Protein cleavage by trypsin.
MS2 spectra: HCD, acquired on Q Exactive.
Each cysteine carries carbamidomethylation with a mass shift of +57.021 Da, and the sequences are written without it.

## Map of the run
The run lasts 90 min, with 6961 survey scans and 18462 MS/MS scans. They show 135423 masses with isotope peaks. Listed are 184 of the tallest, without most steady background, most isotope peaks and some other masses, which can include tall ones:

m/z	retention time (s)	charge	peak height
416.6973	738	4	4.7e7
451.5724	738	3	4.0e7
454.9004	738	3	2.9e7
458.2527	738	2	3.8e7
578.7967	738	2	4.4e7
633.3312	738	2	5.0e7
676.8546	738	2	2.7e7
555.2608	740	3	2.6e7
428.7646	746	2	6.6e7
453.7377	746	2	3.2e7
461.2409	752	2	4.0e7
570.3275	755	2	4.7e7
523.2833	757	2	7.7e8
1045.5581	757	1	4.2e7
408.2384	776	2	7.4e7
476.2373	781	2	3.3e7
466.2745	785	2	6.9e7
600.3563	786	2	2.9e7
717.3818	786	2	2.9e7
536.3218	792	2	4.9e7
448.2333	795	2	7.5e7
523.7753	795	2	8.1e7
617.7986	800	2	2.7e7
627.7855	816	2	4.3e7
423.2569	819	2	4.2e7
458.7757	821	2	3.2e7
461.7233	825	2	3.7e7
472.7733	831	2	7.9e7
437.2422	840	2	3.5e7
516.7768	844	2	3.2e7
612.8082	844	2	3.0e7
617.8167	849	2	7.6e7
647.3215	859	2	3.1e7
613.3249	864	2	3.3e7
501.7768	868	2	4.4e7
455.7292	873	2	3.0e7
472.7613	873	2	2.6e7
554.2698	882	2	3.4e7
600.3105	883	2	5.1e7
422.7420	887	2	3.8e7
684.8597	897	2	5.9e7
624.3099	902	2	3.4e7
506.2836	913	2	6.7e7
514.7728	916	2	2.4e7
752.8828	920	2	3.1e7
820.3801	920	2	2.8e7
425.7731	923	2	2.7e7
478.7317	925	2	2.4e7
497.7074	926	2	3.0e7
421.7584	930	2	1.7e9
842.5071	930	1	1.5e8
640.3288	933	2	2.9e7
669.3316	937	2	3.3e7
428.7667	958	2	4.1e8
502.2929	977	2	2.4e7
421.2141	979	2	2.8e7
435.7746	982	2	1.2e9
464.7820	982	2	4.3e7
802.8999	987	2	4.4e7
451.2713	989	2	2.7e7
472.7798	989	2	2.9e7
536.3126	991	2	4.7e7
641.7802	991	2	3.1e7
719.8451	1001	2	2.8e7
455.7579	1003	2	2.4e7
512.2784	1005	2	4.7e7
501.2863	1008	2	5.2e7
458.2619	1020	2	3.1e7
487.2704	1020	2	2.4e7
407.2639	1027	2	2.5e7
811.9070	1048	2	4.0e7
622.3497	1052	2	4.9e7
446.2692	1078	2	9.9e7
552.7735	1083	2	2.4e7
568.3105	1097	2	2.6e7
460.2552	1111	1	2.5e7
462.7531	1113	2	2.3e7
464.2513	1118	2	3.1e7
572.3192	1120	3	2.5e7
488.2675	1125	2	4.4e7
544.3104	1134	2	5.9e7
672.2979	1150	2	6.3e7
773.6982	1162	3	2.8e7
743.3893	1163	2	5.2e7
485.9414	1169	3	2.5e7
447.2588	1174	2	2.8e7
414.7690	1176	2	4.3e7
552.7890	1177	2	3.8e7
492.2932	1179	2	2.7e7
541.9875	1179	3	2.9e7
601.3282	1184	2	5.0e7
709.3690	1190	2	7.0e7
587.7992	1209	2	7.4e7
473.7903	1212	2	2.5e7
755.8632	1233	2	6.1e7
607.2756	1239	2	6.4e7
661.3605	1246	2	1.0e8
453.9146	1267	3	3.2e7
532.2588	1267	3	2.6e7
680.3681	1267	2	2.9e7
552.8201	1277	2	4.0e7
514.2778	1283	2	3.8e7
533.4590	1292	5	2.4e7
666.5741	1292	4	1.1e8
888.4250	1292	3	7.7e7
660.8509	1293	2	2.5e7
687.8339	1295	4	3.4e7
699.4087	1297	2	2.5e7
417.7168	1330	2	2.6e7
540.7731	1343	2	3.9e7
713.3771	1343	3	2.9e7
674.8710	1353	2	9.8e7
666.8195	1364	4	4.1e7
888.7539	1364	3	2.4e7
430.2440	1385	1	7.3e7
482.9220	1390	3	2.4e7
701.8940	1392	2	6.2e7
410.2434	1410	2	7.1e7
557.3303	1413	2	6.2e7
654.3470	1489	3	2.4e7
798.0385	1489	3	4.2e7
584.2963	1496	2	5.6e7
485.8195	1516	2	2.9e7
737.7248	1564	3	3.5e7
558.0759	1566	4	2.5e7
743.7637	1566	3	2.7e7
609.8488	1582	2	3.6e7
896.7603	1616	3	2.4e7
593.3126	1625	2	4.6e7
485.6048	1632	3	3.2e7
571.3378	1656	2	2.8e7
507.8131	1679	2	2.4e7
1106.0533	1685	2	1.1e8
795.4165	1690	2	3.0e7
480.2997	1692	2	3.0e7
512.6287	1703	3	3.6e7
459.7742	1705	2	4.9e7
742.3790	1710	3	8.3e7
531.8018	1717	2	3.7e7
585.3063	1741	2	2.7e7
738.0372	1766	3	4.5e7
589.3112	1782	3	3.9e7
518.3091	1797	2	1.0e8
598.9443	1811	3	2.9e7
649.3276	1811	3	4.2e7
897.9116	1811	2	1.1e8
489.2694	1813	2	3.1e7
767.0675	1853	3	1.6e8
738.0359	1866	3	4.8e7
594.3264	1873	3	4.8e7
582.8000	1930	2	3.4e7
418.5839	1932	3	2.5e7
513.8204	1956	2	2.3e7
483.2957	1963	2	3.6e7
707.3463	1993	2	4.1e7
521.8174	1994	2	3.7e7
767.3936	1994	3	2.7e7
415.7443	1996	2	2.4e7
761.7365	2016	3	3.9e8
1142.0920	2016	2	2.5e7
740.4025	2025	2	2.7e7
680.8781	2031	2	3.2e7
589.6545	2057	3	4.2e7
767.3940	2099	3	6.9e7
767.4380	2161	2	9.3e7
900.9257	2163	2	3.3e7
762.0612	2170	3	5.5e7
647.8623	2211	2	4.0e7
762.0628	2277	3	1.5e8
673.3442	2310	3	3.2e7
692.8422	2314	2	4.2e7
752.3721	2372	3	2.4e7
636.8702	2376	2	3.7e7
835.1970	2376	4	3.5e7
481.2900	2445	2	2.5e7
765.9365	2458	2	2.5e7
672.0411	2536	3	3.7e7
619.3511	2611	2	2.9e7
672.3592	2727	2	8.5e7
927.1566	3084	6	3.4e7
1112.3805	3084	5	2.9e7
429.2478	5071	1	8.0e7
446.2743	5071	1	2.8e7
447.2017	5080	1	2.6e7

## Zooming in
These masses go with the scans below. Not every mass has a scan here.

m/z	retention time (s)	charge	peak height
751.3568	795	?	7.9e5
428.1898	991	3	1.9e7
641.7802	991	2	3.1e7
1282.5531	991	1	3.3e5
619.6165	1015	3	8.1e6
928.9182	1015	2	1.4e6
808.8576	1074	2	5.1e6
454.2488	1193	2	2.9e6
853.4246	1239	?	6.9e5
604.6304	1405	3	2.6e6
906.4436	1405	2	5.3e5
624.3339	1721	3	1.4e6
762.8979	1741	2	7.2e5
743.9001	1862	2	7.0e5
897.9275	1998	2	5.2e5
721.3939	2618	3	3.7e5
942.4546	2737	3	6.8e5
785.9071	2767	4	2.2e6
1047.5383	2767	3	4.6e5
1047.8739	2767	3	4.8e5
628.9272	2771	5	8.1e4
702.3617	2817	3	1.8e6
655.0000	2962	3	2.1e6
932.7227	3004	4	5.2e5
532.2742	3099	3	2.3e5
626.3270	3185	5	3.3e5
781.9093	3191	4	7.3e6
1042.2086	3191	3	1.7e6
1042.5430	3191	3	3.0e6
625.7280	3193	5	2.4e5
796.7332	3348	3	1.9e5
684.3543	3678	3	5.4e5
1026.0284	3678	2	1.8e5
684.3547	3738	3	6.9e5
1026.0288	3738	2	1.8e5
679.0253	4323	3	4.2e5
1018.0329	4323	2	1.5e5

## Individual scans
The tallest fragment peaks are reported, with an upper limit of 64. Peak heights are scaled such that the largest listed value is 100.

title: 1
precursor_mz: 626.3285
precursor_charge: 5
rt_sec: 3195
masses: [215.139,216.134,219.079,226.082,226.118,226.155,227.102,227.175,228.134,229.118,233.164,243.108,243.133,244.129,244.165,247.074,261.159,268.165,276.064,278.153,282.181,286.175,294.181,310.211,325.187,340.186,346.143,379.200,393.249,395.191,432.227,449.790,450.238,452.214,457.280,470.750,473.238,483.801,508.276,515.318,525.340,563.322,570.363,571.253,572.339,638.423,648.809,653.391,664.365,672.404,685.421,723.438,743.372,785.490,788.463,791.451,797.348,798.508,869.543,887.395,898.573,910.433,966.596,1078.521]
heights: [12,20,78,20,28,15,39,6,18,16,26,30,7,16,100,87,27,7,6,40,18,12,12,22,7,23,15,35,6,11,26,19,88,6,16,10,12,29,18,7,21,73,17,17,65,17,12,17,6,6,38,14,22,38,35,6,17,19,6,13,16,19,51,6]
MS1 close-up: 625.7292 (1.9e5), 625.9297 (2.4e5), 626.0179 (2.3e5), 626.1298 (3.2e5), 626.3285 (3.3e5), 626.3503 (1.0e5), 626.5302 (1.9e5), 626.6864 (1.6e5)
Annotation: internal IAT-H2O at 268.165, y(2) at 278.153, internal IAT at 286.175, internal PVI at 310.211, y(3) at 379.200, b(7)^2 at 393.249, y(4)-H2O at 432.227, b(8)^2 at 449.790, y(4) at 450.238, internal PVIF at 457.280, b(5) at 525.340, y(5) at 563.322, internal PVIFL at 570.363, b(6) at 638.423, b(7) at 785.490, b(8) at 898.573
Peptide: LSKPVIFLVNQLDSDKCDFDNLIATMK isolated at M+3
Confidence in the match: 0.45
Not ruled out: LSKPVIFLVNQLDSDKCDFDN[Deamidated]LIATMK isolated at M+2 (prob. 0.25); LSKPVIFLVN[Deamidated]QLDSDKCDFDNLIATMK isolated at M+2 (prob. 0.15); something else (prob. 0.15)

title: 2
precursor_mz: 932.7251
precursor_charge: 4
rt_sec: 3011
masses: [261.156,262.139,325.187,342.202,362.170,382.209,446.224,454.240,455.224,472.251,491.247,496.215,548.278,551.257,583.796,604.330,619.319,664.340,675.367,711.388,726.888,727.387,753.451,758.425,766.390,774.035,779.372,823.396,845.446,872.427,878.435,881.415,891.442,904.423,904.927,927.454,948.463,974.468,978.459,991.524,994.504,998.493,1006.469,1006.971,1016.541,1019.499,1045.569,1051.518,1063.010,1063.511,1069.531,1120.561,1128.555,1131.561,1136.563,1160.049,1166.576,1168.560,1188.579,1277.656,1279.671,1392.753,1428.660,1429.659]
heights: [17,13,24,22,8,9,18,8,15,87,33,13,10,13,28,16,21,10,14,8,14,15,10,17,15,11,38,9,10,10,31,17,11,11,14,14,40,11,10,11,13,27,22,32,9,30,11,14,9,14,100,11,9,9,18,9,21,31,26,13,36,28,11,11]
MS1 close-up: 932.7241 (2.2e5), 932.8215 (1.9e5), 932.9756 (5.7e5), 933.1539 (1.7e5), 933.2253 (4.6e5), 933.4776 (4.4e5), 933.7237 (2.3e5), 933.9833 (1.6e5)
Annotation: y(3) at 261.156, internal IPN at 325.187, b(3) at 362.170, internal PNLG at 382.209, y(5)-NH3 at 455.224, y(5) at 472.251, b(11)^2 at 583.796, y(6) at 619.319, b(6) at 711.388, y(7) at 766.390, y(22)^3 at 779.372, y(17)-CH4SO^2 at 872.427, y(8) at 881.415, y(17)^2 at 904.423, y(17)^2 M+1 at 904.927, b(8) at 927.454, y(19)-CH4SO^2 at 974.468, y(9) at 994.504, b(9) at 998.493, y(19)^2 at 1006.469, y(19)^2 M+1 at 1006.971, b(10)-H2O at 1051.518, y(20)^2 at 1063.010, y(20)^2 M+1 at 1063.511, b(10) at 1069.531, y(10) at 1131.561, y(22)-CH4SO^2 at 1136.563, y(22)-NH3^2 at 1160.049, b(11) at 1166.576, y(22)^2 at 1168.560, y(11) at 1188.579, b(12) at 1279.671, b(13) at 1392.753
Peptide: FVDVIHTDAAPIIPNLGFGM[Oxidation]SQTVGHLDFFPNGGK
Confidence in the match: 0.99

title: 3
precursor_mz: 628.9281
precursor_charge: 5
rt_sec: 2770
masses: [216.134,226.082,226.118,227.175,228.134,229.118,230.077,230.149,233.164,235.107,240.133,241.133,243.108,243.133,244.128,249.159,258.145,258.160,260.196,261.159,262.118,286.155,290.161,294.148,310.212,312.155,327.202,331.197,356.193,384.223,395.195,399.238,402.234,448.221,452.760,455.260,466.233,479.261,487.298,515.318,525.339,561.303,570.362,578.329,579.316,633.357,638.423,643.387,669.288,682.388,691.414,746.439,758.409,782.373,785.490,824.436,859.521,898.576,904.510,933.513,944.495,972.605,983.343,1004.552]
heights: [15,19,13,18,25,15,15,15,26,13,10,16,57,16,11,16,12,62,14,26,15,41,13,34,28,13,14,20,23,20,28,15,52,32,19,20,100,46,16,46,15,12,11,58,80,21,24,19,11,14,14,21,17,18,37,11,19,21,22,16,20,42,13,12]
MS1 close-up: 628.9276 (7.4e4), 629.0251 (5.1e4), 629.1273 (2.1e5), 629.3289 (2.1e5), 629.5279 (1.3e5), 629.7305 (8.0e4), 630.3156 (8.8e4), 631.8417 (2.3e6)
Annotation: y(2)-CH4SO at 230.149, y(5)^2 at 290.161, y(2) at 294.148, internal PVI at 310.212, internal LVN at 327.202, y(3)-CH4SO at 331.197, internal NQL at 356.193, y(3) at 395.195, y(4)-CH4SO at 402.234, y(4)-H2O at 448.221, internal LVNQ at 455.260, y(4) at 466.233, y(5)-CH4SO at 515.318, b(5) at 525.339, y(5)-H2O at 561.303, internal PVIFL at 570.362, y(5) at 579.316, b(6) at 638.423, b(7) at 785.490, b(8) at 898.576
Peptide: LSKPVIFLVNQLDSDKCDFDNLIATM[Oxidation]K
Confidence in the match: 0.90

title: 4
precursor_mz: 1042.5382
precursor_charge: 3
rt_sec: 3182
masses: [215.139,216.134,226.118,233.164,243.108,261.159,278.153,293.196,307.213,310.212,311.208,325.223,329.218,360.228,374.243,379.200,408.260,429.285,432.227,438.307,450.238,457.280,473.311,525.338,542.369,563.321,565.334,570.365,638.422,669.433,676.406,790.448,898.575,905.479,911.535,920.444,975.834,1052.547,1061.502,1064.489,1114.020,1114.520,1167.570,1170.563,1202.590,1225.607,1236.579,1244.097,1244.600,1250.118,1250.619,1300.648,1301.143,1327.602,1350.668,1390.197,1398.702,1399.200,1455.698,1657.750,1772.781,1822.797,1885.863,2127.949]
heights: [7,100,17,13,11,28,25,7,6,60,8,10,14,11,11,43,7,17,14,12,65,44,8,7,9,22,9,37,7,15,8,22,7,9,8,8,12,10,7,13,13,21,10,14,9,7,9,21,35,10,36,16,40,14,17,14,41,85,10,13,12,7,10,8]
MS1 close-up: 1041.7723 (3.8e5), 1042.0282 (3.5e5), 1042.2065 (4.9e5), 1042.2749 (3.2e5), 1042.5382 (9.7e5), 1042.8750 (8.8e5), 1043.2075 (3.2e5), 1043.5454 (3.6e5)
Annotation: y(2) at 278.153, internal PVI at 310.212, b(3)-H2O at 311.208, internal KPV at 325.223, b(3) at 329.218, internal VIF at 360.228, internal IFL at 374.243, y(3) at 379.200, b(4)-H2O at 408.260, y(4)-H2O at 432.227, internal KPVI at 438.307, y(4) at 450.238, internal PVIF at 457.280, internal VIFL at 473.311, b(5) at 525.338, y(5) at 563.321, internal PVIFL at 570.365, b(6) at 638.422, internal PVIFLV at 669.433, y(6) at 676.406, y(7) at 790.448, b(8) at 898.575, y(8) at 905.479, y(9) at 1052.547, y(18)^2 at 1064.489, y(19)^2 at 1114.020, y(19)^2 M+1 at 1114.520, y(10) at 1167.570, y(20)^2 at 1170.563, y(21)^2 at 1244.097, y(21)^2 M+1 at 1244.600, y(22)^2 at 1300.648, y(22)^2 M+1 at 1301.143, y(11) at 1327.602, y(24)-NH3^2 at 1390.197, y(24)^2 at 1398.702, y(24)^2 M+1 at 1399.200, y(12) at 1455.698, y(14) at 1657.750, y(15) at 1772.781, y(16) at 1885.863, y(18) at 2127.949
Peptide: LSKPVIFLVNQLDSDKCDFDNLIATMK isolated at M+1
Confidence in the match: 0.90

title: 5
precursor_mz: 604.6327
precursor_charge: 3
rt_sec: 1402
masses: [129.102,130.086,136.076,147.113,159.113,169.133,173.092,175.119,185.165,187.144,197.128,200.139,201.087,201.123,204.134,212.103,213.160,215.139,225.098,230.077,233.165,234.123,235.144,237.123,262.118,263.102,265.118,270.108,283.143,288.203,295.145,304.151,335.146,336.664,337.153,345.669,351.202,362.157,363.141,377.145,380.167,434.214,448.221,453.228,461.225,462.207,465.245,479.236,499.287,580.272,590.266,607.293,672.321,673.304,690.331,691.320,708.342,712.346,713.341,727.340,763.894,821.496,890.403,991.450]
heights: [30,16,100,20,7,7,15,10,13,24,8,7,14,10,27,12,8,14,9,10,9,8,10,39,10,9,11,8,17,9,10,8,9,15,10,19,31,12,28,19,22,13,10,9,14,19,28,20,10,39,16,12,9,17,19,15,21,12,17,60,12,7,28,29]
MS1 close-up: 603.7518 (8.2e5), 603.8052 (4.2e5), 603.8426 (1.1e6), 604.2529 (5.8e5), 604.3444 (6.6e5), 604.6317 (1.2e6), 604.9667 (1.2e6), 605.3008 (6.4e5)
Annotation: y(1)-H2O at 129.102, y(1)-NH3 at 130.086, imm Y at 136.076, y(1) at 147.113, internal TL-CO at 187.144, internal TL-H2O at 197.128, y(2) at 204.134, internal TL at 215.139, b(2)-H2O at 225.098, internal DN at 230.077, internal NF-CO at 234.123, internal TY-CO at 237.123, internal NF at 262.118, internal FD at 263.102, internal TY at 265.118, b(5)-H2O^2 at 295.145, b(5)^2 at 304.151, b(6)-H2O^2 at 345.669, y(3) at 351.202, b(3)-H2O at 362.157, b(3)-NH3 at 363.141, internal FDN at 377.145, b(3) at 380.167, y(4)-NH3 at 448.221, b(8)-NH3^2 at 453.228, b(4)-H2O at 461.225, b(4)-NH3 at 462.207, y(4) at 465.245, b(4) at 479.236, y(5) at 580.272, b(5)-NH3 at 590.266, b(5) at 607.293, b(6)-H2O at 690.331, b(6)-NH3 at 691.320, b(6) at 708.342, y(6) at 727.340, y(7) at 890.403, y(8) at 991.450
Peptide: QNHVQTLTYFDNFGK
Confidence in the match: 0.99

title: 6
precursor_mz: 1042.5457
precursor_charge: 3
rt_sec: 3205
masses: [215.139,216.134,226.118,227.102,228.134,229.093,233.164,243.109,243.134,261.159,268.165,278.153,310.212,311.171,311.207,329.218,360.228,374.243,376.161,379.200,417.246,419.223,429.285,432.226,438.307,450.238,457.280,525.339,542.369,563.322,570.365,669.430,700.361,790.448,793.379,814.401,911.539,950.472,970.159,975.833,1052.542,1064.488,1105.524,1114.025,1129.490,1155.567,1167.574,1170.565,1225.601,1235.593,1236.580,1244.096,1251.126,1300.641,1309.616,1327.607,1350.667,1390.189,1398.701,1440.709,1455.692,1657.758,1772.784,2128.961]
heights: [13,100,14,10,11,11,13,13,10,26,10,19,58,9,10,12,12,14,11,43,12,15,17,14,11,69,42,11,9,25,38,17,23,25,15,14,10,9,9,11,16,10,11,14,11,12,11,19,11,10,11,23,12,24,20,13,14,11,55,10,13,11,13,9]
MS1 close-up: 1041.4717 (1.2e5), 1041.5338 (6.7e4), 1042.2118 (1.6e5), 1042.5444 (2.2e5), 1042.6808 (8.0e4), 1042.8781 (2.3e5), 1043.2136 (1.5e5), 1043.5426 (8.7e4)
Annotation: internal SK at 216.134, internal NL at 228.134, internal IF-CO at 233.164, internal NQ at 243.109, internal IF at 261.159, y(2) at 278.153, internal PVI at 310.212, b(3)-H2O at 311.207, b(3) at 329.218, internal VIF at 360.228, internal IFL at 374.243, y(3) at 379.200, y(4)-H2O at 432.226, internal KPVI at 438.307, y(4) at 450.238, internal PVIF at 457.280, b(5) at 525.339, y(5) at 563.322, internal PVIFL at 570.365, internal PVIFLV at 669.430, y(7) at 790.448, y(9) at 1052.542, y(18)^2 at 1064.488, y(19)^2 at 1114.025, y(10) at 1167.574, y(20)^2 at 1170.565, y(21)-NH3^2 at 1235.593, y(21)^2 at 1244.096, y(22)^2 at 1300.641, y(11) at 1327.607, y(24)-NH3^2 at 1390.189, y(24)^2 at 1398.701, y(12) at 1455.692, y(14) at 1657.758, y(15) at 1772.784
Peptide: LSKPVIFLVNQLDSDKCDFDNLIATMK isolated at M+1
Confidence in the match: 0.99

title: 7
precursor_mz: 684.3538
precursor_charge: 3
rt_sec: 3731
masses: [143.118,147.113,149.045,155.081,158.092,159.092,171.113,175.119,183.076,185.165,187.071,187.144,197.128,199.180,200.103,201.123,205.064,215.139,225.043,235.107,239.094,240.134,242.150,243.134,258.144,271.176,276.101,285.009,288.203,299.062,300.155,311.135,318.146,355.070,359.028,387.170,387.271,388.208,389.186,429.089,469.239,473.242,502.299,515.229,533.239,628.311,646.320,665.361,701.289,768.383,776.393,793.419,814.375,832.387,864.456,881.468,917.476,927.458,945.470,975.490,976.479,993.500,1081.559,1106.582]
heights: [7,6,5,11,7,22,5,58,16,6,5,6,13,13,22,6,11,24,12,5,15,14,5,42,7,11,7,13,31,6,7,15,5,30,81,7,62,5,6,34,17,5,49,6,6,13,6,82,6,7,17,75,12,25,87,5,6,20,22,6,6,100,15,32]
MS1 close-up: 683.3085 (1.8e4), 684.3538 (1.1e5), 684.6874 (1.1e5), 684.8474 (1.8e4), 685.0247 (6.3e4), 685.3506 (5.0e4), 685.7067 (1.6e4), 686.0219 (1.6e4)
Annotation: internal GL-CO at 143.118, y(1)-NH3 at 158.092, internal GL at 171.113, y(1) at 175.119, internal EG at 187.071, internal AQ at 200.103, internal SL at 201.123, internal M[Oxidation]G at 205.064, internal IE-CO at 215.139, b(3)-H2O at 240.134, internal GAI at 242.150, internal IE at 243.134, b(3) at 258.144, y(2)-NH3 at 271.176, internal M[Oxidation]GA at 276.101, y(2) at 288.203, internal IEG at 300.155, internal LM[Oxidation]G at 318.146, b(4)-H2O at 387.170, y(3) at 387.271, y(6)-H2O^2 at 388.208, internal LM[Oxidation]GA at 389.186, b(6)-CH4SO at 469.239, y(4) at 502.299, b(6)-H2O at 515.229, b(6) at 533.239, b(7)-H2O at 628.311, b(7) at 646.320, y(5) at 665.361, b(9)-CH4SO at 768.383, y(6)-NH3 at 776.393, y(6) at 793.419, b(9)-H2O at 814.375, b(9) at 832.387, y(7) at 864.456, b(10)-CH4SO at 881.468, a(10) at 917.476, b(10)-H2O at 927.458, b(10) at 945.470, y(8)-H2O at 975.490, y(8)-NH3 at 976.479, y(8) at 993.500, y(9) at 1106.582
Peptide: GSLM[Oxidation]GAIEGLLEAQYDVLR
Confidence in the match: 0.99

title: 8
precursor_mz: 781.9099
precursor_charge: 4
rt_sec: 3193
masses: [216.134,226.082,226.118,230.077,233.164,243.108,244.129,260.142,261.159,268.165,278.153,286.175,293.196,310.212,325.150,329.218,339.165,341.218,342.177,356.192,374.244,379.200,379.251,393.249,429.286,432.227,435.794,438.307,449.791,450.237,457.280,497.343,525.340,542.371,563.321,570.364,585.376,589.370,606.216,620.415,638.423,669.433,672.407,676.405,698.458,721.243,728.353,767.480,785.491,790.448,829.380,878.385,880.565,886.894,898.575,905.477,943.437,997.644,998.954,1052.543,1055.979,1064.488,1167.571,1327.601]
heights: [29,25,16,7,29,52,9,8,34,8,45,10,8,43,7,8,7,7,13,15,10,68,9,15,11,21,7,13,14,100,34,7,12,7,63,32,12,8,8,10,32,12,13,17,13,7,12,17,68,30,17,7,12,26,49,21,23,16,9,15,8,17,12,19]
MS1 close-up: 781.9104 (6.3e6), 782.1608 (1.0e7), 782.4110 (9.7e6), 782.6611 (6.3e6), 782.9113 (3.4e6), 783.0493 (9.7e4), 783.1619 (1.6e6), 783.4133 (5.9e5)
Compared with scan 3, this peptide measures about 15.99 Da lighter. The peaks in common include scan 3's b(5), b(6), b(7) and b(8). Moved by the same mass: that scan's y(2) to 278.153, y(3) to 379.200, y(4) to 450.237, y(5) to 563.321.
Annotation: internal SK at 216.134, internal DN at 230.077, internal IF-CO at 233.164, internal NQ at 243.108, internal DK at 244.129, y(2)-H2O at 260.142, internal IF at 261.159, internal IAT-H2O at 268.165, y(2) at 278.153, internal IAT at 286.175, internal PVI at 310.212, b(3) at 329.218, internal NLI at 341.218, internal VNQ at 342.177, internal NQL at 356.192, internal IFL at 374.244, y(3) at 379.200, b(7)^2 at 393.249, y(4)-H2O at 432.227, internal KPVI at 438.307, b(8)^2 at 449.791, y(4) at 450.237, internal PVIF at 457.280, a(5) at 497.343, b(5) at 525.340, y(5) at 563.321, internal PVIFL at 570.364, b(6)-H2O at 620.415, b(6) at 638.423, internal PVIFLV at 669.433, y(6) at 676.405, y(12)^2 at 728.353, b(7)-H2O at 767.480, b(7) at 785.491, y(7) at 790.448, y(14)^2 at 829.380, y(15)-NH3^2 at 878.385, b(8)-H2O at 880.565, y(15)^2 at 886.894, b(8) at 898.575, y(8) at 905.477, y(16)^2 at 943.437, b(9) at 997.644, y(17)-NH3^2 at 998.954, y(9) at 1052.543, y(18)-NH3^2 at 1055.979, y(18)^2 at 1064.488, y(10) at 1167.571, y(11) at 1327.601
Peptide: LSKPVIFLVNQLDSDKCDFDNLIATMK
Confidence in the match: 0.99

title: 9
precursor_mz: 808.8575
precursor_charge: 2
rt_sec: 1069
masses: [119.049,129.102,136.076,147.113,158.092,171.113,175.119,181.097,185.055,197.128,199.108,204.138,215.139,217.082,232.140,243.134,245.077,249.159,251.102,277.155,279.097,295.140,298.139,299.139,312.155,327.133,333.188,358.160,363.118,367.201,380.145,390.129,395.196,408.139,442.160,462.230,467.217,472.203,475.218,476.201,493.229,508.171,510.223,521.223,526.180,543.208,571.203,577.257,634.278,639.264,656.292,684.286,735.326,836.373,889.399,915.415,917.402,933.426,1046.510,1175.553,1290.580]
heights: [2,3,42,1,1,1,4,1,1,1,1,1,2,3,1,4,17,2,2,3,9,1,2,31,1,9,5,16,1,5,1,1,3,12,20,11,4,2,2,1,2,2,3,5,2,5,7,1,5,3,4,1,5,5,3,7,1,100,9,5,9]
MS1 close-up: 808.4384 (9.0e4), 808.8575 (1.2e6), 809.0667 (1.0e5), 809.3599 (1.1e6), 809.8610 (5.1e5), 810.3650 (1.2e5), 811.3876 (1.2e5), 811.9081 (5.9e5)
Annotation: imm Y at 136.076, y(1)-NH3 at 158.092, internal PT-CO at 171.113, y(1) at 175.119, internal PT-H2O at 181.097, internal PT at 199.108, internal EL-CO at 215.139, internal DE-CO at 217.082, y(2) at 232.140, internal EL at 243.134, internal DE at 245.077, internal YD-CO at 251.102, internal YD at 279.097, a(2) at 299.139, b(2) at 327.133, y(3) at 333.188, internal DEL at 358.160, internal YDE-H2O at 390.129, internal YDE at 408.139, b(3) at 442.160, y(4) at 462.230, y(9)^2 at 467.217, internal PTTGD at 472.203, internal YDEL at 521.223, a(4) at 543.208, b(4) at 571.203, y(5) at 577.257, y(6) at 634.278, a(5) at 656.292, b(5) at 684.286, y(7) at 735.326, y(8) at 836.373, y(9)-H2O at 915.415, y(9) at 933.426, y(10) at 1046.510, y(11) at 1175.553, y(12) at 1290.580
Peptide: YYDELPTTGDETGR
Confidence in the match: 0.99

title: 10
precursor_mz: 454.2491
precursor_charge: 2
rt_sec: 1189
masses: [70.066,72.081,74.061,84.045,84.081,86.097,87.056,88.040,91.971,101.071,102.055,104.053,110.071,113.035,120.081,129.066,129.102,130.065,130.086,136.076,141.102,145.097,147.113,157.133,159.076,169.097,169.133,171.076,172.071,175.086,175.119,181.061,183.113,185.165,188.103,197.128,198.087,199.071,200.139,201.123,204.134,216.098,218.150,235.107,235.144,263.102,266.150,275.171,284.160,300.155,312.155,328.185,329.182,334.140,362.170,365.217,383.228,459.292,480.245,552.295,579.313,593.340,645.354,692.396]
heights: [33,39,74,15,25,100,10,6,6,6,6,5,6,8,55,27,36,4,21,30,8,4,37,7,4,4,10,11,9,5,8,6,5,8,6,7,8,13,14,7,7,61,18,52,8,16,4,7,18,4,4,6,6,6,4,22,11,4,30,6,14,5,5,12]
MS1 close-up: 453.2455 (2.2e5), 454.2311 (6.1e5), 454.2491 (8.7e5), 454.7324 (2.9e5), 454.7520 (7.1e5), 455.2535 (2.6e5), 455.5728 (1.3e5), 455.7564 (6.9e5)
Annotation: imm V at 72.081, a(1) at 74.061, imm K-NH3 at 84.081, imm L/I at 86.097, imm N at 87.056, imm D at 88.040, imm F at 120.081, y(1)-H2O at 129.102, y(1)-NH3 at 130.086, y(1) at 147.113, a(2) at 188.103, b(2)-H2O at 198.087, b(2)-NH3 at 199.071, y(2)-H2O at 200.139, y(2)-NH3 at 201.123, b(2) at 216.098, y(2) at 218.150, internal DF-CO at 235.107, internal DF at 263.102, b(3)-NH3 at 312.155, internal LVD at 328.185, b(3) at 329.182, internal DFA at 334.140, internal VDF at 362.170, y(3) at 365.217, y(4) at 480.245, y(5) at 579.313, y(6) at 692.396
Peptide: TNLVDFAK
Confidence in the match: 0.95

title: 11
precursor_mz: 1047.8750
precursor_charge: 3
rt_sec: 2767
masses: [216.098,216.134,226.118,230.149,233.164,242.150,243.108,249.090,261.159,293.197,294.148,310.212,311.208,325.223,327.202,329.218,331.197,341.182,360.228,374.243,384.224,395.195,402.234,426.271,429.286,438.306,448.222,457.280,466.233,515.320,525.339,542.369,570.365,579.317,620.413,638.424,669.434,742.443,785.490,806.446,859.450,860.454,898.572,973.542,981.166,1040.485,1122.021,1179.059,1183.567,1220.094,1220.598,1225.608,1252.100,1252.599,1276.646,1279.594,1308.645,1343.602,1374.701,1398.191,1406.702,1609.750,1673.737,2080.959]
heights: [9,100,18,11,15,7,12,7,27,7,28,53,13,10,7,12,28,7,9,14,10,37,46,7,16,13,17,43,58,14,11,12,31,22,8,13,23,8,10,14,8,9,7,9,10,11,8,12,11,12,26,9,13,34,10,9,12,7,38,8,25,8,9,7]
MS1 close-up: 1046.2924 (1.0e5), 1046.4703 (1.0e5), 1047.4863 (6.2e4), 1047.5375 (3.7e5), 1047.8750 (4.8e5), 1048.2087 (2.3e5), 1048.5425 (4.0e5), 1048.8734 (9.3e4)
Annotation: y(2)-CH4SO at 230.149, y(2) at 294.148, internal PVI at 310.212, b(3)-H2O at 311.208, internal KPV at 325.223, internal LVN at 327.202, b(3) at 329.218, y(3)-CH4SO at 331.197, internal VIF at 360.228, internal IFL at 374.243, y(3) at 395.195, y(4)-CH4SO at 402.234, b(4) at 426.271, internal KPVI at 438.306, y(4)-H2O at 448.222, internal PVIF at 457.280, y(4) at 466.233, y(5)-CH4SO at 515.320, b(5) at 525.339, internal PVIFL at 570.365, y(5) at 579.317, b(6)-H2O at 620.413, b(6) at 638.424, internal PVIFLV at 669.434, y(7)-CH4SO at 742.443, b(7) at 785.490, y(7) at 806.446, b(8) at 898.572, y(19)^2 at 1122.021, y(10) at 1183.567, y(21)-CH4SO^2 at 1220.094, y(21)-CH4SO^2 M+1 at 1220.598, y(21)^2 at 1252.100, y(21)^2 M+1 at 1252.599, y(22)-CH4SO^2 at 1276.646, y(11)-CH4SO at 1279.594, y(22)^2 at 1308.645, y(11) at 1343.602, y(24)-CH4SO^2 at 1374.701, y(24)-NH3^2 at 1398.191, y(24)^2 at 1406.702, y(14)-CH4SO at 1609.750, y(14) at 1673.737
Peptide: LSKPVIFLVNQLDSDKCDFDNLIATM[Oxidation]K isolated at M+1
Confidence in the match: 0.99

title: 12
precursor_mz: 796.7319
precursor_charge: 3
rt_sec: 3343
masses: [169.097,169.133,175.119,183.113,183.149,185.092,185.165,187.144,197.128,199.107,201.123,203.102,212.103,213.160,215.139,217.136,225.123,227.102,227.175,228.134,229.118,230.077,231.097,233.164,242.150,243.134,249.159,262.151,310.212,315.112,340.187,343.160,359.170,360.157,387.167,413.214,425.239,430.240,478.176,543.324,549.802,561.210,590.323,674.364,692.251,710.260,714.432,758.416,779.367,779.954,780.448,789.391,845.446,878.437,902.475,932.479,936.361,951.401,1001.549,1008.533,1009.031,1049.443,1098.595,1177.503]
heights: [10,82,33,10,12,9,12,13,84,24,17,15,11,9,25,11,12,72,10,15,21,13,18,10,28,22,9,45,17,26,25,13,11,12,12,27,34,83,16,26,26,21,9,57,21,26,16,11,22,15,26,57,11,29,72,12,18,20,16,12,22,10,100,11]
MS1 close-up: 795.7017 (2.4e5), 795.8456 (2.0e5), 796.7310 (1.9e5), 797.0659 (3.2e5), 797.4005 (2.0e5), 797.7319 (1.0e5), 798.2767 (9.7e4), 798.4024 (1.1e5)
Annotation: y(1) at 175.119, b(2)-NH3 at 225.123, b(2) at 242.150, internal IPV at 310.212, internal PGC at 315.112, internal PEI at 340.187, internal IDM at 360.157, y(4)-NH3 at 413.214, internal PVID at 425.239, y(4) at 430.240, internal PGCY at 478.176, y(5) at 543.324, y(10)^2 at 549.802, y(6) at 674.364, internal PGCYTM at 710.260, y(7) at 789.391, y(8) at 902.475, b(8) at 951.401, y(9) at 1001.549, y(10) at 1098.595, b(10) at 1177.503
Peptide: LQPGCYTMPEIPVIDMLPGTR
Confidence in the match: 0.99

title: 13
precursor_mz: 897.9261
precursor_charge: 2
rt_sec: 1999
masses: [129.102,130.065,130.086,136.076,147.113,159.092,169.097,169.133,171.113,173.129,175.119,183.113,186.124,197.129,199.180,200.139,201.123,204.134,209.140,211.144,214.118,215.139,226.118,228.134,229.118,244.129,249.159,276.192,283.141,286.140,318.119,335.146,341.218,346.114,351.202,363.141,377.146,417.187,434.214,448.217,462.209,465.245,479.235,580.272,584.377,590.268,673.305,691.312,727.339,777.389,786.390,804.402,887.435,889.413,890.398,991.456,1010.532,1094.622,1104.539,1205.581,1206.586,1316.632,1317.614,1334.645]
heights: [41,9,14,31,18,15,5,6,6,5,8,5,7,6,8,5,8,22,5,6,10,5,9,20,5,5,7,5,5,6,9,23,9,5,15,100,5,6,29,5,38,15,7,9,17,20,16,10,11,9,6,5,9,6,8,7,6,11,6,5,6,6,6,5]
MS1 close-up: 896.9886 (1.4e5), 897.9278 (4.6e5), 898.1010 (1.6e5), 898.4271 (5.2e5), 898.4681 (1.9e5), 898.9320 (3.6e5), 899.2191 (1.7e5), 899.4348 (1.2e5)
Against scan 5, this peptide measures about 17.04 Da lighter. Shared peaks include scan 5's y(1), y(2), y(3), y(4), y(5), y(6), y(7) and y(8). Moved by the same mass: scan 5's b(4) to 462.209, b(5) to 590.268, b(6) to 691.312.
Annotation: y(1)-H2O at 129.102, y(1)-NH3 at 130.086, imm Y at 136.076, y(1) at 147.113, y(2)-H2O at 186.124, internal TL-H2O at 197.129, internal VQ-CO at 200.139, y(2) at 204.134, internal TL at 215.139, internal VQ at 228.134, a(3) at 335.146, b(3)-NH3 at 346.114, y(3) at 351.202, b(3) at 363.141, internal FDN at 377.146, a(4) at 434.214, y(4)-NH3 at 448.217, b(4) at 462.209, y(4) at 465.245, internal NHVQ at 479.235, y(5) at 580.272, b(5) at 590.268, b(6)-H2O at 673.305, b(6) at 691.312, y(6) at 727.339, b(7)-H2O at 786.390, b(7) at 804.402, b(8)-H2O at 887.435, precursor-NH3^2 at 889.413, y(7) at 890.398, y(8) at 991.456, y(9) at 1104.539, y(10) at 1205.581, y(10) M+1 at 1206.586
Peptide: [Gln->pyro-Glu]-QNHVQTLTYFDNFGK
Confidence in the match: 0.99

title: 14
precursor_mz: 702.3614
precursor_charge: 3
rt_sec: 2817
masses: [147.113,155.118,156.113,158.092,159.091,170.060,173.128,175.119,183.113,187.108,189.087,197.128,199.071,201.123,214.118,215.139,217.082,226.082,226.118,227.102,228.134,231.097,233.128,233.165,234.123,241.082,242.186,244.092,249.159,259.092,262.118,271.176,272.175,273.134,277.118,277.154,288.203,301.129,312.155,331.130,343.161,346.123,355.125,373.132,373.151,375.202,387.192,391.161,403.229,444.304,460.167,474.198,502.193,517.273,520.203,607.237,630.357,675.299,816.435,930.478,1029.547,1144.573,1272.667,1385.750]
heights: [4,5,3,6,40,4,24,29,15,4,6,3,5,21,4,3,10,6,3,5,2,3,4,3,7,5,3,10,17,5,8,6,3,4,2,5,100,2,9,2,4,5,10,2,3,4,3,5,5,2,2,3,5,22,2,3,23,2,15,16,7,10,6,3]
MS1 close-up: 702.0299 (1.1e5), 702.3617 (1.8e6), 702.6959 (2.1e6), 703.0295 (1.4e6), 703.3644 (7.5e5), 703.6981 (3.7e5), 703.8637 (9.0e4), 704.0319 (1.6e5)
Annotation: y(1)-NH3 at 158.092, imm W at 159.091, a(2) at 173.128, y(1) at 175.119, b(2)-H2O at 183.113, internal SE-CO at 189.087, internal SE-H2O at 199.071, b(2) at 201.123, internal VN at 214.118, internal SE at 217.082, internal EN-H2O at 226.082, internal LN at 228.134, internal EE-CO at 231.097, internal NF-CO at 234.123, internal EE-H2O at 241.082, internal LK at 242.186, internal EN at 244.092, internal EE at 259.092, internal NF at 262.118, y(2)-NH3 at 271.176, internal NW-CO at 273.134, y(2) at 288.203, internal NW at 301.129, b(3)-H2O at 312.155, internal LND at 343.161, internal SEE at 346.123, internal EEN-H2O at 355.125, internal EEN at 373.132, internal ENF-H2O at 373.151, internal NFL at 375.202, internal ENF at 391.161, y(3) at 403.229, internal SEEN at 460.167, y(4) at 517.273, internal EENF at 520.203, y(5) at 630.357, y(6) at 816.435, y(7) at 930.478, y(8) at 1029.547, y(9) at 1144.573, y(10) at 1272.667, y(11) at 1385.750
Peptide: LSEENFLKDVNWLNDLR
Confidence in the match: 0.99

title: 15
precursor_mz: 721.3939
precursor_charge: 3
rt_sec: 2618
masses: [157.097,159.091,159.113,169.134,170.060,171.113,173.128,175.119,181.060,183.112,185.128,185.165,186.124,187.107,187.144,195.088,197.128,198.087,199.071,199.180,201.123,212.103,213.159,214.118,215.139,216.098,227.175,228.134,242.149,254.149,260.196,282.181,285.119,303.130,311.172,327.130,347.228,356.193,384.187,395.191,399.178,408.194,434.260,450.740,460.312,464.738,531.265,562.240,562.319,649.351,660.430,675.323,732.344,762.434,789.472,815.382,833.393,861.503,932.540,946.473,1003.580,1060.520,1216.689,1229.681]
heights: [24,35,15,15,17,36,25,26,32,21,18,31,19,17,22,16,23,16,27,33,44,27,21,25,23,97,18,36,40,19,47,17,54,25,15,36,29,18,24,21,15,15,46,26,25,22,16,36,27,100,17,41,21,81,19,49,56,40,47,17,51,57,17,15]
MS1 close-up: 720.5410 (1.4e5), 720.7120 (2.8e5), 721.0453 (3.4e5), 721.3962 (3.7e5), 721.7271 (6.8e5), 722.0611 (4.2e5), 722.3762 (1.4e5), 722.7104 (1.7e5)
Annotation: internal GV at 157.097, internal LG at 171.113, internal LS-CO at 173.128, internal LS-H2O at 183.112, internal VL-CO at 185.165, internal TI-CO at 187.144, b(2) at 195.088, internal TI-H2O at 197.128, internal SQ-H2O at 198.087, internal LS at 201.123, internal VL at 213.159, internal GGV at 214.118, internal TI at 215.139, internal SQ at 216.098, internal IGG at 228.134, internal VAA at 242.149, y(2) at 260.196, internal SQS-H2O at 285.119, internal SQS at 303.130, y(3) at 347.228, b(4) at 399.178, b(8)-H2O^2 at 408.194, y(4) at 434.260, b(9)-H2O^2 at 464.738, b(5) at 562.240, y(5) at 562.319, y(6) at 649.351, b(6) at 675.323, b(7) at 732.344, y(7) at 762.434, b(8)-H2O at 815.382, b(8) at 833.393, y(8) at 861.503, y(9) at 932.540, b(9) at 946.473, y(10) at 1003.580, b(11) at 1060.520, y(13) at 1216.689
Peptide: HGGFYLGTIGGVAAVLSQSSIK
Confidence in the match: 0.99

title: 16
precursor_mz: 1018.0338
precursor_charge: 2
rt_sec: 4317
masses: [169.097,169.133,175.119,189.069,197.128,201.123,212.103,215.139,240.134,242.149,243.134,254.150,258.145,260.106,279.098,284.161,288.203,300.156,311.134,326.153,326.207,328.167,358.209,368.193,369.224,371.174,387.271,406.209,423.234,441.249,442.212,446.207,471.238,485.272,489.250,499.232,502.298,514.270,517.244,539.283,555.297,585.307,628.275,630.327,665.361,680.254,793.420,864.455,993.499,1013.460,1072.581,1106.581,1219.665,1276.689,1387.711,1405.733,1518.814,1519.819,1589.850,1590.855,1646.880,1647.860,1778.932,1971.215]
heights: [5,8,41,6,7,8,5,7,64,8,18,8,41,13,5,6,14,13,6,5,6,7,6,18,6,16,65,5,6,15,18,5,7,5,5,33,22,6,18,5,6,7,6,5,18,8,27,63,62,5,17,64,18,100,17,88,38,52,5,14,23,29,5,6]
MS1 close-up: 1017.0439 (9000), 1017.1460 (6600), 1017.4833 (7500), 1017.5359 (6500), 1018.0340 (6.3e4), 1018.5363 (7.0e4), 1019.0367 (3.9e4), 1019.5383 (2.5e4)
Against scan 7, this peptide measures about 15.99 Da lighter. The peaks in common include scan 7's y(2), y(3), y(4), y(5), y(6), y(7), y(8) and y(9). Moved by the same mass: that scan's b(6) to 517.244, b(7) to 630.327.
Annotation: y(1) at 175.119, internal MG at 189.069, internal SL at 201.123, internal IE-CO at 215.139, b(3)-H2O at 240.134, internal GAI at 242.149, internal IE at 243.134, b(3) at 258.145, internal MGA at 260.106, internal YD at 279.098, y(2) at 288.203, internal IEG at 300.156, b(4)-H2O at 371.174, y(3) at 387.271, b(5) at 446.207, y(4)-NH3 at 485.272, a(6) at 489.250, b(6)-H2O at 499.232, y(4) at 502.298, b(6) at 517.244, b(7) at 630.327, y(5) at 665.361, y(6) at 793.420, y(7) at 864.455, y(8) at 993.499, y(9) at 1106.581, y(10) at 1219.665, y(11) at 1276.689, y(12)-H2O at 1387.711, y(12) at 1405.733, y(13) at 1518.814, y(13) M+1 at 1519.819, y(14) at 1589.850, y(15) at 1646.880
Peptide: GSLMGAIEGLLEAQYDVLR
Confidence in the match: 0.99

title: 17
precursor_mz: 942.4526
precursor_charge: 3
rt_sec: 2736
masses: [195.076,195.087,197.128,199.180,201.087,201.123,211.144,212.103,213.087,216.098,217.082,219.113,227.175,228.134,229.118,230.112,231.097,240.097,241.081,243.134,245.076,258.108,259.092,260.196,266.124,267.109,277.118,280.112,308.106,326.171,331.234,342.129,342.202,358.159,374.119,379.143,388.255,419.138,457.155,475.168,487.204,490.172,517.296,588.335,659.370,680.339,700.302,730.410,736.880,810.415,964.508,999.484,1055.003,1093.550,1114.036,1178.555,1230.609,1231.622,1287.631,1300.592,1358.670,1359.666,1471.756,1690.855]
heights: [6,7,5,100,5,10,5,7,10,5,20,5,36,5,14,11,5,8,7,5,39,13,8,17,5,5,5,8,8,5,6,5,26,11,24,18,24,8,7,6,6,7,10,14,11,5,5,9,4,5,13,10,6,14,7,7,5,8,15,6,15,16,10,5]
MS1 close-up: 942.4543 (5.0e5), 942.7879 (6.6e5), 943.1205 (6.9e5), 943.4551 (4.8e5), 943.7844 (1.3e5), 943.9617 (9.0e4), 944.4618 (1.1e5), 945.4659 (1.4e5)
Annotation: internal GH at 195.087, a(2) at 199.180, internal AE at 201.087, internal LD-CO at 201.123, internal TQ-H2O at 212.103, internal ET-H2O at 213.087, internal ES at 217.082, internal FA at 219.113, b(2) at 227.175, internal LD at 229.118, internal TQ at 230.112, internal ET at 231.097, internal AEG-H2O at 240.097, internal EE-H2O at 241.081, internal DE at 245.076, internal AEG at 258.108, internal EE at 259.092, y(2) at 260.196, internal AGH at 266.124, internal HE at 267.109, internal CF-CO at 280.112, internal CF at 308.106, y(3) at 331.234, b(3) at 342.202, internal LDE at 358.159, internal DEE at 374.119, internal CFA at 379.143, y(4) at 388.255, internal DEET at 475.168, internal LDEE at 487.204, y(5) at 517.296, y(6) at 588.335, y(7) at 659.370, y(8) at 730.410, y(10) at 964.508, y(11) at 1093.550, y(12) at 1230.609, y(12) M+1 at 1231.622, y(13) at 1287.631, y(14) at 1358.670, y(14) M+1 at 1359.666, y(15) at 1471.756
Peptide: LLDEETQCFAFLAGHESFAAAEGAIK
Confidence in the match: 0.99

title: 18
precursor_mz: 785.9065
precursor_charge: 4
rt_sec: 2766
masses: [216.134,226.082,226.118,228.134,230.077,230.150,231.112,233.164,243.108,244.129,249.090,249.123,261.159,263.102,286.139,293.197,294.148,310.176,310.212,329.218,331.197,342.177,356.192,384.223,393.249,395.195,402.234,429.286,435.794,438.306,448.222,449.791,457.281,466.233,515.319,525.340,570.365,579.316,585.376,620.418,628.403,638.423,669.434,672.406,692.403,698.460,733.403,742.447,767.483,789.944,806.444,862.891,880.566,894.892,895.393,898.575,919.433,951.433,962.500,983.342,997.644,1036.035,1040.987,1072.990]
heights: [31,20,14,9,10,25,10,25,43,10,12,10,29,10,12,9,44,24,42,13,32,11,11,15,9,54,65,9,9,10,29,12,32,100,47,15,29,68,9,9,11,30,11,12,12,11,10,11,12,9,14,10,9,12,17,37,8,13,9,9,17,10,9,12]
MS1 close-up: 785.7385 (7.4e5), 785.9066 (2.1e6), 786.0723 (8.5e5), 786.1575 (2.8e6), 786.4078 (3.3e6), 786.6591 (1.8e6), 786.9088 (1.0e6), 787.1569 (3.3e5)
Same neutral mass as scan 3, in a different charge state and at about the same time. Recurring here: that scan's b(5), b(6), b(8), y(2), y(3), y(4) and y(5).
Annotation: y(2)-CH4SO at 230.150, y(2) at 294.148, internal PVI at 310.212, b(3) at 329.218, y(3)-CH4SO at 331.197, internal VNQ at 342.177, internal NQL at 356.192, b(7)^2 at 393.249, y(3) at 395.195, y(4)-CH4SO at 402.234, internal KPVI at 438.306, y(4)-H2O at 448.222, b(8)^2 at 449.791, internal PVIF at 457.281, y(4) at 466.233, y(5)-CH4SO at 515.319, b(5) at 525.340, internal PVIFL at 570.365, y(5) at 579.316, b(6)-H2O at 620.418, y(6)-CH4SO at 628.403, b(6) at 638.423, internal PVIFLV at 669.434, y(6) at 692.403, y(7)-CH4SO at 742.447, b(7)-H2O at 767.483, y(7) at 806.444, y(15)-CH4SO^2 at 862.891, b(8)-H2O at 880.566, y(15)^2 at 894.892, y(15)^2 M+1 at 895.393, b(8) at 898.575, y(16)-CH4SO^2 at 919.433, y(16)^2 at 951.433, b(9) at 997.644
Peptide: LSKPVIFLVNQLDSDKCDFDNLIATM[Oxidation]K
Confidence in the match: 0.99

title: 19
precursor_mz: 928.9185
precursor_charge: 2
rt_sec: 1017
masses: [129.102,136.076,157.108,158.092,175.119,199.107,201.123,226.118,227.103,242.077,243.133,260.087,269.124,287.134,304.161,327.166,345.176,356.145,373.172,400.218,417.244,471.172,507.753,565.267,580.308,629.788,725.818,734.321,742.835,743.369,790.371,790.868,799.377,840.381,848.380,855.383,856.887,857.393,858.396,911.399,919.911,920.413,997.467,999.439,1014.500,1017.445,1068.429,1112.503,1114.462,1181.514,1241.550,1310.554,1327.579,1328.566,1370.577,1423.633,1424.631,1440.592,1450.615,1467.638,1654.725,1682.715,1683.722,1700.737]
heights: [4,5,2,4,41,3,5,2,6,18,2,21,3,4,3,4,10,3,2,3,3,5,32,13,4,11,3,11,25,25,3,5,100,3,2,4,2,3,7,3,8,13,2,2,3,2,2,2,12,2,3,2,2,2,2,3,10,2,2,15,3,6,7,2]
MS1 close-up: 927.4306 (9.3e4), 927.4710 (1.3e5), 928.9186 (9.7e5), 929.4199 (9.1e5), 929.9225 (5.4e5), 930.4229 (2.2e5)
Annotation: imm Y at 136.076, y(1)-H2O at 157.108, y(1)-NH3 at 158.092, y(1) at 175.119, internal PE-CO at 199.107, internal PE at 227.103, b(3)-H2O at 242.077, internal LE at 243.133, b(3) at 260.087, y(2)-NH3 at 287.134, y(2) at 304.161, a(4) at 345.176, internal PEE at 356.145, b(4) at 373.172, y(3)-NH3 at 400.218, y(3) at 417.244, internal PEED at 471.172, y(7)^2 at 507.753, y(8)^2 at 565.267, y(4) at 580.308, y(9)^2 at 629.788, y(11)-NH3^2 at 734.321, y(11)^2 at 742.835, y(5) at 743.369, y(12)-H2O^2 at 790.371, y(12)-NH3^2 at 790.868, y(12)^2 at 799.377, y(6)-H2O at 840.381, y(13)-NH3^2 at 848.380, y(13)^2 at 856.887, y(13)^2 M+1 at 857.393, y(6) at 858.396, precursor-H2O^2 at 919.911, precursor-H2O^2 M+1 at 920.413, y(7)-NH3 at 997.467, b(9) at 999.439, y(7) at 1014.500, y(8)-NH3 at 1112.503, b(10) at 1114.462, y(9)-NH3 at 1241.550, y(10)-NH3 at 1370.577, b(12) at 1440.592, y(11)-NH3 at 1467.638, a(14) at 1654.725, b(14) at 1682.715, b(14) M+1 at 1683.722
Peptide: GSDIPEEDRDYYLER
Confidence in the match: 0.99

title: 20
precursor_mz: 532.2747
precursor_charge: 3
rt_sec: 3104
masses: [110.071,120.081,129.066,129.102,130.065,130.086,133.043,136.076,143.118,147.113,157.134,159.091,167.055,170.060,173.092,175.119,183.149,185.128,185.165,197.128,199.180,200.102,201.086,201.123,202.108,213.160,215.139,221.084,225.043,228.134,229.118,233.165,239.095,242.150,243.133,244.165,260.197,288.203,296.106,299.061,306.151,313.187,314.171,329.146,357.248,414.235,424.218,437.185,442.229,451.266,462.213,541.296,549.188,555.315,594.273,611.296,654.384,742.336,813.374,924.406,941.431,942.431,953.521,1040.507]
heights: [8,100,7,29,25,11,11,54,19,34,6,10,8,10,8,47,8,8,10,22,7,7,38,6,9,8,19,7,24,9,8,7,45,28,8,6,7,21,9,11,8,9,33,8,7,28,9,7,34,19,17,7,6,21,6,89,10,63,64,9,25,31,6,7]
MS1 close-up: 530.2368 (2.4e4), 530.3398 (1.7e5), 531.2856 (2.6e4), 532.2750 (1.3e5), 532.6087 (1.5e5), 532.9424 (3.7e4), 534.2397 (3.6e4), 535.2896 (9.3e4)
Annotation: b(2) at 129.066, imm C(cam) at 133.043, imm Y at 136.076, internal IA-CO at 157.134, internal AE-CO at 173.092, y(1) at 175.119, internal IA at 185.128, internal IV-CO at 185.165, internal QA at 200.102, internal AE at 201.086, internal IV at 213.160, internal EI-CO at 215.139, internal VQ at 228.134, b(3) at 242.150, internal EI at 243.133, y(2) at 288.203, y(4)^2 at 306.151, b(4) at 313.187, internal IAE at 314.171, a(5) at 414.235, b(5)-H2O at 424.218, internal CYL at 437.185, b(5) at 442.229, y(3) at 451.266, b(6) at 555.315, y(4)-NH3 at 594.273, y(4) at 611.296, b(7) at 654.384, y(5) at 742.336, y(6) at 813.374, y(7)-NH3 at 924.406, y(7) at 941.431, y(8) at 1040.507
Peptide: AGIAEIVQAMCYLR
Confidence in the match: 0.99

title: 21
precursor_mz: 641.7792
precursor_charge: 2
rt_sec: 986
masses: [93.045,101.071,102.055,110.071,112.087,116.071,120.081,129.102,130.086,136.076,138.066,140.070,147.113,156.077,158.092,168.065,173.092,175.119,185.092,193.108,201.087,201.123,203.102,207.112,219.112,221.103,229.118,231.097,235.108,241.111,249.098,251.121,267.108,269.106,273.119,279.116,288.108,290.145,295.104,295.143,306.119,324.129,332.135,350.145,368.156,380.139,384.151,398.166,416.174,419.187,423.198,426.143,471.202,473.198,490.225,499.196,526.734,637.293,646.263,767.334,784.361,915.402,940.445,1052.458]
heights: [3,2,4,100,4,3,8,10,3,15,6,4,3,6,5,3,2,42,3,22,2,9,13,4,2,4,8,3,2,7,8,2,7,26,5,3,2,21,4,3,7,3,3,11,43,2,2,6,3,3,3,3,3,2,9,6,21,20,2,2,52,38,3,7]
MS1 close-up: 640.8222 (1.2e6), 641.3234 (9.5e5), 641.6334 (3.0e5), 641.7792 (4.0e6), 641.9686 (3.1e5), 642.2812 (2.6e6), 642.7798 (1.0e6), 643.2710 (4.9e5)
Annotation: imm E at 102.055, imm H at 110.071, imm R-NH3 at 112.087, imm F at 120.081, y(1)-NH3 at 158.092, internal AE-CO at 173.092, y(1) at 175.119, internal AE at 201.087, a(2) at 203.102, internal FA at 219.112, b(2) at 231.097, internal HM-CO at 241.111, internal EH-H2O at 249.098, internal MF-CO at 251.121, internal EH at 267.108, internal HM at 269.106, y(2)-NH3 at 273.119, internal MF at 279.116, y(2) at 290.145, internal FF at 295.143, b(3)-H2O at 350.145, b(3) at 368.156, internal HMF at 416.174, y(3) at 419.187, a(4) at 471.202, y(4)-NH3 at 473.198, y(4) at 490.225, b(4) at 499.196, y(8)^2 at 526.734, y(5) at 637.293, b(5) at 646.263, y(6)-NH3 at 767.334, y(6) at 784.361, y(7) at 915.402, y(8) at 1052.458
Peptide: TEHMFFAEDR
Confidence in the match: 0.98

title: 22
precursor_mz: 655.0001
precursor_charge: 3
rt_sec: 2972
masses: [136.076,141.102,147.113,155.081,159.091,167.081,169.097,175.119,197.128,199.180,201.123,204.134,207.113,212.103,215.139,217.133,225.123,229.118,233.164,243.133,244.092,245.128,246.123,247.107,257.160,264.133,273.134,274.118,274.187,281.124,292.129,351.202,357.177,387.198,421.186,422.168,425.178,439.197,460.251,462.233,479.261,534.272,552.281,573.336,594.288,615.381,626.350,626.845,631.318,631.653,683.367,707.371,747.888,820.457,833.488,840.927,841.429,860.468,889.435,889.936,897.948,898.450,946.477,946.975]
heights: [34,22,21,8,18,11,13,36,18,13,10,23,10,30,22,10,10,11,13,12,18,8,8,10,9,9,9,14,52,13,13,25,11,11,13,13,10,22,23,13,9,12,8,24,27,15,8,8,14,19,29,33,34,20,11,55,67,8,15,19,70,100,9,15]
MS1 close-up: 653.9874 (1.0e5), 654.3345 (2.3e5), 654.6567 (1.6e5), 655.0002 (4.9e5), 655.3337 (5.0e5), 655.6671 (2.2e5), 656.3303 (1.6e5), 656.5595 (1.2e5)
Annotation: a(2) at 141.102, imm W at 159.091, b(2) at 169.097, y(1) at 175.119, y(2)-NH3 at 257.160, y(2) at 274.187, y(4) at 460.251, y(5) at 573.336, y(10)^2 at 626.350, y(15)^3 at 631.318, y(15)^3 M+1 at 631.653, y(11)^2 at 683.367, y(12)^2 at 747.888, y(7) at 833.488, y(13)^2 at 840.927, y(13)^2 M+1 at 841.429, y(14)-NH3^2 at 889.435, y(14)-NH3^2 M+1 at 889.936, y(14)^2 at 897.948, y(14)^2 M+1 at 898.450, y(15)^2 at 946.477, y(15)^2 M+1 at 946.975
Peptide: APNWENFRDFLLGEVR
Confidence in the match: 0.99

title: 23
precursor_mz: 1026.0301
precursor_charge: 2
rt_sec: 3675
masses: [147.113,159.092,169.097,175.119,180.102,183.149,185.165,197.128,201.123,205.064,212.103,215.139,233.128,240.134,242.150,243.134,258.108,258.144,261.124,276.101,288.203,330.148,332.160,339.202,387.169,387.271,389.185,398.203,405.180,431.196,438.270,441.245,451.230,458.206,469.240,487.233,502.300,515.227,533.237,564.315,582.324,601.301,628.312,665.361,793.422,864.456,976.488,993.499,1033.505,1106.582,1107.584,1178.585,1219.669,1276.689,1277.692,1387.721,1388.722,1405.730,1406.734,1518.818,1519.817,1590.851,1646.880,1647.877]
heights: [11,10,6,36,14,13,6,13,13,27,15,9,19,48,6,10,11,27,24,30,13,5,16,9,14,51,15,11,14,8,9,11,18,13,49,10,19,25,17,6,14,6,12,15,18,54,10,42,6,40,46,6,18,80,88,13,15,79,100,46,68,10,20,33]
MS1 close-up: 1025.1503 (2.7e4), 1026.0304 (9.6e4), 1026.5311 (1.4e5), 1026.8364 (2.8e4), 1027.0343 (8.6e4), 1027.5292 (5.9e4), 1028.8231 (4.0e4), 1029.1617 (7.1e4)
Same neutral mass as scan 7, in a different charge state. Shared peaks include scan 7's y(2), y(3), y(4), y(5), y(6), y(7), y(8) and y(9).
Annotation: y(1) at 175.119, internal SL at 201.123, internal M[Oxidation]G at 205.064, internal IE-CO at 215.139, b(3)-H2O at 240.134, internal GAI at 242.150, internal IE at 243.134, b(3) at 258.144, internal M[Oxidation]GA at 276.101, y(2) at 288.203, b(4)-H2O at 387.169, y(3) at 387.271, internal LM[Oxidation]GA at 389.185, b(5)-CH4SO at 398.203, b(4) at 405.180, b(6)-CH4SO at 469.240, y(4) at 502.300, b(6)-H2O at 515.227, b(6) at 533.237, b(7)-CH4SO at 582.324, b(7)-H2O at 628.312, y(5) at 665.361, y(6) at 793.422, y(7) at 864.456, y(8) at 993.499, y(9) at 1106.582, y(9) M+1 at 1107.584, y(10) at 1219.669, y(11) at 1276.689, y(11) M+1 at 1277.692, y(12)-H2O at 1387.721, y(12)-H2O M+1 at 1388.722, y(12) at 1405.730, y(12) M+1 at 1406.734, y(13) at 1518.818, y(13) M+1 at 1519.817, y(15) at 1646.880, y(15) M+1 at 1647.877
Peptide: GSLM[Oxidation]GAIEGLLEAQYDVLR
Confidence in the match: 0.99

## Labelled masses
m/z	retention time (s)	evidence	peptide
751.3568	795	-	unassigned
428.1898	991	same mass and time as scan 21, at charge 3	TEHMFFAEDR
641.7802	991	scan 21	TEHMFFAEDR
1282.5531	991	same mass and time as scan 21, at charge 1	TEHMFFAEDR
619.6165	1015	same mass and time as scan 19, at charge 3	GSDIPEEDRDYYLER
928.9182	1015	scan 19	GSDIPEEDRDYYLER
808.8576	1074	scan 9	YYDELPTTGDETGR
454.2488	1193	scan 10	TNLVDFAK
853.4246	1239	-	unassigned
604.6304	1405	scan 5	QNHVQTLTYFDNFGK
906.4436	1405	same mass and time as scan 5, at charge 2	QNHVQTLTYFDNFGK
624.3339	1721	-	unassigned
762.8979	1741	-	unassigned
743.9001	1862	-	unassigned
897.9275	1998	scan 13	[Gln->pyro-Glu]-QNHVQTLTYFDNFGK
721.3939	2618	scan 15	HGGFYLGTIGGVAAVLSQSSIK
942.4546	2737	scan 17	LLDEETQCFAFLAGHESFAAAEGAIK
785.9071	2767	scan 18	LSKPVIFLVNQLDSDKCDFDNLIATM[Oxidation]K
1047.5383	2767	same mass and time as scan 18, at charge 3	LSKPVIFLVNQLDSDKCDFDNLIATM[Oxidation]K
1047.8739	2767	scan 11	LSKPVIFLVNQLDSDKCDFDNLIATM[Oxidation]K isolated at M+1
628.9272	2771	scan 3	LSKPVIFLVNQLDSDKCDFDNLIATM[Oxidation]K
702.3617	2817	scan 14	LSEENFLKDVNWLNDLR
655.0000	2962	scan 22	APNWENFRDFLLGEVR
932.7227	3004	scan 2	FVDVIHTDAAPIIPNLGFGM[Oxidation]SQTVGHLDFFPNGGK
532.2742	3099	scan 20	AGIAEIVQAMCYLR
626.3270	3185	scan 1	LSKPVIFLVNQLDSDKCDFDNLIATMK isolated at M+3 (uncertain)
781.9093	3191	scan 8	LSKPVIFLVNQLDSDKCDFDNLIATMK
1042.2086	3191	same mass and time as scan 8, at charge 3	LSKPVIFLVNQLDSDKCDFDNLIATMK
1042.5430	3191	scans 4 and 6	LSKPVIFLVNQLDSDKCDFDNLIATMK isolated at M+1
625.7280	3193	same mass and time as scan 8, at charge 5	LSKPVIFLVNQLDSDKCDFDNLIATMK
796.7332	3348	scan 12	LQPGCYTMPEIPVIDMLPGTR
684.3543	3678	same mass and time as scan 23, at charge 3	GSLM[Oxidation]GAIEGLLEAQYDVLR
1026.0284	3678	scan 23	GSLM[Oxidation]GAIEGLLEAQYDVLR
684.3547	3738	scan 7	GSLM[Oxidation]GAIEGLLEAQYDVLR
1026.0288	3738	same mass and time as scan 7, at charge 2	GSLM[Oxidation]GAIEGLLEAQYDVLR
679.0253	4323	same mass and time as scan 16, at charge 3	GSLMGAIEGLLEAQYDVLR
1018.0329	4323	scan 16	GSLMGAIEGLLEAQYDVLR